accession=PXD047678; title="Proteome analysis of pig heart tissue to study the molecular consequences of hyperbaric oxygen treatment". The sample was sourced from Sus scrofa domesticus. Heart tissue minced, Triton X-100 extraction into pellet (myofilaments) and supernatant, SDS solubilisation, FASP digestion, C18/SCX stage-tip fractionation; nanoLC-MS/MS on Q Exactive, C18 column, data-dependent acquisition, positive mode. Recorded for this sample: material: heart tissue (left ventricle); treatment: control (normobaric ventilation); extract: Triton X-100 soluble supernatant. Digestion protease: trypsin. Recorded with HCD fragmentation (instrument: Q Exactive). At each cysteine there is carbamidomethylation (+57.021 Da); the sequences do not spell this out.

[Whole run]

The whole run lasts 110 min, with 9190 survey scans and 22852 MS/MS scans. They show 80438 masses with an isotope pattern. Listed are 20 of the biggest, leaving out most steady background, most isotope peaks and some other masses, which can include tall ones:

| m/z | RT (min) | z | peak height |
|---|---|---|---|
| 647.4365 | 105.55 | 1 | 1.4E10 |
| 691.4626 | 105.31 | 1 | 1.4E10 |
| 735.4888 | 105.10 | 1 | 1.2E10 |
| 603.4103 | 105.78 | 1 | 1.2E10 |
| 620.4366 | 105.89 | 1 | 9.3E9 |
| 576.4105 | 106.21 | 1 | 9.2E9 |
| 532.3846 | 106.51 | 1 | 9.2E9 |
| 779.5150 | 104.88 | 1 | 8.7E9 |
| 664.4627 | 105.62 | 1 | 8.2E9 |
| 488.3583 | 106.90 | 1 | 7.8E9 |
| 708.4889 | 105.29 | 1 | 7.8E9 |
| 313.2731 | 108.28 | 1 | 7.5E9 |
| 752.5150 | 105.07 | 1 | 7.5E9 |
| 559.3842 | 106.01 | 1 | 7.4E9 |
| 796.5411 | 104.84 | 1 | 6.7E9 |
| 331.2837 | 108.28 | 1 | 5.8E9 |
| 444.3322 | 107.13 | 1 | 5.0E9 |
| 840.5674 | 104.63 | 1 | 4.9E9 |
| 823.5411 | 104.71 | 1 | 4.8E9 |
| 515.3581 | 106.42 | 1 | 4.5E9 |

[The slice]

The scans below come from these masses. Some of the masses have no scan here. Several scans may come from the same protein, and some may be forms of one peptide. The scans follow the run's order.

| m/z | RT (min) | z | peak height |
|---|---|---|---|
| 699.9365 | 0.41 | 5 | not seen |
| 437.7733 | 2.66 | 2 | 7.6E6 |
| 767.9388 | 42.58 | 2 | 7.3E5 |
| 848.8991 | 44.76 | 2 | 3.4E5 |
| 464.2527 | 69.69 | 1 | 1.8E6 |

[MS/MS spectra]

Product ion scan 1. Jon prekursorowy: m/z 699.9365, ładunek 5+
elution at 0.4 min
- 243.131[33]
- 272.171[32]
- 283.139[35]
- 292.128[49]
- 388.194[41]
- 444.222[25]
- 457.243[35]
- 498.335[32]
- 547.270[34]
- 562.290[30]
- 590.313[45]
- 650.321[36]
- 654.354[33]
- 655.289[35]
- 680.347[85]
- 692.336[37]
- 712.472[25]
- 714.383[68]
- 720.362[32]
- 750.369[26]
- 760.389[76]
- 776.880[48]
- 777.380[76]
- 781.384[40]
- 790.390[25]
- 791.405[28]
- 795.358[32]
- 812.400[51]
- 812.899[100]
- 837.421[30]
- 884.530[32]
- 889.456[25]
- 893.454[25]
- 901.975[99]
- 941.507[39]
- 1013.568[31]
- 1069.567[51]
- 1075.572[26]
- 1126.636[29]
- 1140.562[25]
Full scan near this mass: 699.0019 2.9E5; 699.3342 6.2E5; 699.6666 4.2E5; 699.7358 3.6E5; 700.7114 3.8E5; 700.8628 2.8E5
Assignments:
y5	547.270
y12²⁺	654.354
y20³⁺	750.369
y14²⁺	760.389
y7	781.384
Best match: AFQFVETHGEVCPANWTPDSPTIKPHPTDSK with an M+2 precursor
Confidence: toss-up, 55%
Source protein: Thioredoxin-dependent peroxide reductase, mitochondrial (PRDX3, A0A8D1EPU4), if the peptide is right

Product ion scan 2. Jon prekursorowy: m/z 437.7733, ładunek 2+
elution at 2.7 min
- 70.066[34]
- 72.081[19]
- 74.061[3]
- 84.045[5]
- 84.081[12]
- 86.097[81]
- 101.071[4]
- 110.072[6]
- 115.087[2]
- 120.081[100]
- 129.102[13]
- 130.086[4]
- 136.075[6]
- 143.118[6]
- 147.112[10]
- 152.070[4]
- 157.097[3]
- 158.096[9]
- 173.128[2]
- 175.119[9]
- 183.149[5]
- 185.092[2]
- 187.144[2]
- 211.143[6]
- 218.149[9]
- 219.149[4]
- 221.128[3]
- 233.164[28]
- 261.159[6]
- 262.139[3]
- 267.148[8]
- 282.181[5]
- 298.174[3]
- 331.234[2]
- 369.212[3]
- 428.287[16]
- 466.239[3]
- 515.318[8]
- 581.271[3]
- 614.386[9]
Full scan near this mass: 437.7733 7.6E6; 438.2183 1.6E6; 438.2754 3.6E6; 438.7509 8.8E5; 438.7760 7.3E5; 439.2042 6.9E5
Assignments:
P immonium	70.066
V immonium	72.081
K-NH3 immonium	84.081
L/I immonium	86.097
F immonium	120.081
y1-H2O	129.102
y1-NH3	130.086
y1	147.112
int(SP-CO)	157.097
int(PL-CO)	183.149
int(SP)	185.092
int(PL)	211.143
y2	218.149
a2	233.164
b2	261.159
int(PLA)	282.181
int(SPL)	298.174
y3	331.234
int(SPLA)	369.212
y4	428.287
y5	515.318
y6	614.386
Best match: LFVSPLAK
Confidence: near certain, 99%
Source protein: Acetyltransferase component of pyruvate dehydrogenase complex (A0A8D2A4H4)

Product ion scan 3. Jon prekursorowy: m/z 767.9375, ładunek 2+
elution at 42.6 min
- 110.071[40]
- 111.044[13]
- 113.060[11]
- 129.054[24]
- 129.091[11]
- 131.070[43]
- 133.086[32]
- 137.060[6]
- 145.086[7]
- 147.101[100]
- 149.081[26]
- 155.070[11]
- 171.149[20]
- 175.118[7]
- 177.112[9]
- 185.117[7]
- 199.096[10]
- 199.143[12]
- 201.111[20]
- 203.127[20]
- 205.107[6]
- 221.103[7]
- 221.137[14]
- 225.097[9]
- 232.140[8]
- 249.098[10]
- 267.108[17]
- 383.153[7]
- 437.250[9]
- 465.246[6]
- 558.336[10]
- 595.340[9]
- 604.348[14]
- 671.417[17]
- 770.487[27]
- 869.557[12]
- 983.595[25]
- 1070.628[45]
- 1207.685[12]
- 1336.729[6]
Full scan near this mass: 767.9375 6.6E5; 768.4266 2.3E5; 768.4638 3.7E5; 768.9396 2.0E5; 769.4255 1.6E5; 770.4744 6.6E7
Assignments:
H immonium	110.071
a2	171.149
y1	175.118
b2	199.143
y2	232.140
a4	437.250
b4	465.246
y5	558.336
y11-H2O²⁺	595.340
y11²⁺	604.348
y6	671.417
y7	770.487
y8	869.557
y9	983.595
y10	1070.628
y11	1207.685
y12	1336.729
Best match: VVEHSNVVINLVGR
Confidence: near certain, 99%
Source protein: NADH dehydrogenase [ubiquinone] 1 alpha subcomplex subunit 9, mitochondrial (NDUFA9, A0A287AE88)

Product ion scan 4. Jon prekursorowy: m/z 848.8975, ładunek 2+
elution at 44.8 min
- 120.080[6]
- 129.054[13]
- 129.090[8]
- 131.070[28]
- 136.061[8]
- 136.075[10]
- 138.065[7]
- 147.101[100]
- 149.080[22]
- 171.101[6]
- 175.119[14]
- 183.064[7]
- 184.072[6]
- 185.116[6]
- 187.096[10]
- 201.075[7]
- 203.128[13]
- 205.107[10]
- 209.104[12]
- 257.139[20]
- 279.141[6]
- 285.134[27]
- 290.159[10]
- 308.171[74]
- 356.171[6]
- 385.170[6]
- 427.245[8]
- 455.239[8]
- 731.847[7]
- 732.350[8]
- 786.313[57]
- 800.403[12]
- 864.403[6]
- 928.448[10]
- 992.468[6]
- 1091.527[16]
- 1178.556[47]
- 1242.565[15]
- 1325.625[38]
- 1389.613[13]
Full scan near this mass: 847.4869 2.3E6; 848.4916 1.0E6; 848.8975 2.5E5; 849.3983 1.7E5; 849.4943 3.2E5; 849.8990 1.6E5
Assignments:
F immonium	120.080
Y immonium	136.075
y1	175.119
b3-H2O	290.159
b3	308.171
int(AHF)	356.171
a4	427.245
b4	455.239
y6-CH4SO	800.403
y6	864.403
y7	992.468
y8-CH4SO	1091.527
y9-CH4SO	1178.556
y9	1242.565
y10-CH4SO	1325.625
y10	1389.613
Best match: VAHFSYQWNLM(ox)ER
Confidence: very likely, 90%
Source protein: NADH dehydrogenase [ubiquinone] 1 alpha subcomplex subunit 1 (A0A8D0TJQ4)

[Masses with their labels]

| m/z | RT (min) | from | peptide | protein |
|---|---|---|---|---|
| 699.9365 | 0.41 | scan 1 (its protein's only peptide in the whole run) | AFQFVETHGEVCPANWTPDSPTIKPHPTDSK with an M+2 precursor (uncertain) | PRDX3, if the peptide is right (rests on one peptide) |
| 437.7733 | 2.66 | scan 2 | LFVSPLAK | Acetyltransferase component of pyruvate dehydrogenase complex (A0A8D2A4H4) |
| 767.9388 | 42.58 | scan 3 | VVEHSNVVINLVGR | NDUFA9 |
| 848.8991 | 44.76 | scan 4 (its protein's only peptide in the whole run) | VAHFSYQWNLM(ox)ER | NADH dehydrogenase [ubiquinone] 1 alpha subcomplex subunit 1 (A0A8D0TJQ4) (rests on one peptide) |
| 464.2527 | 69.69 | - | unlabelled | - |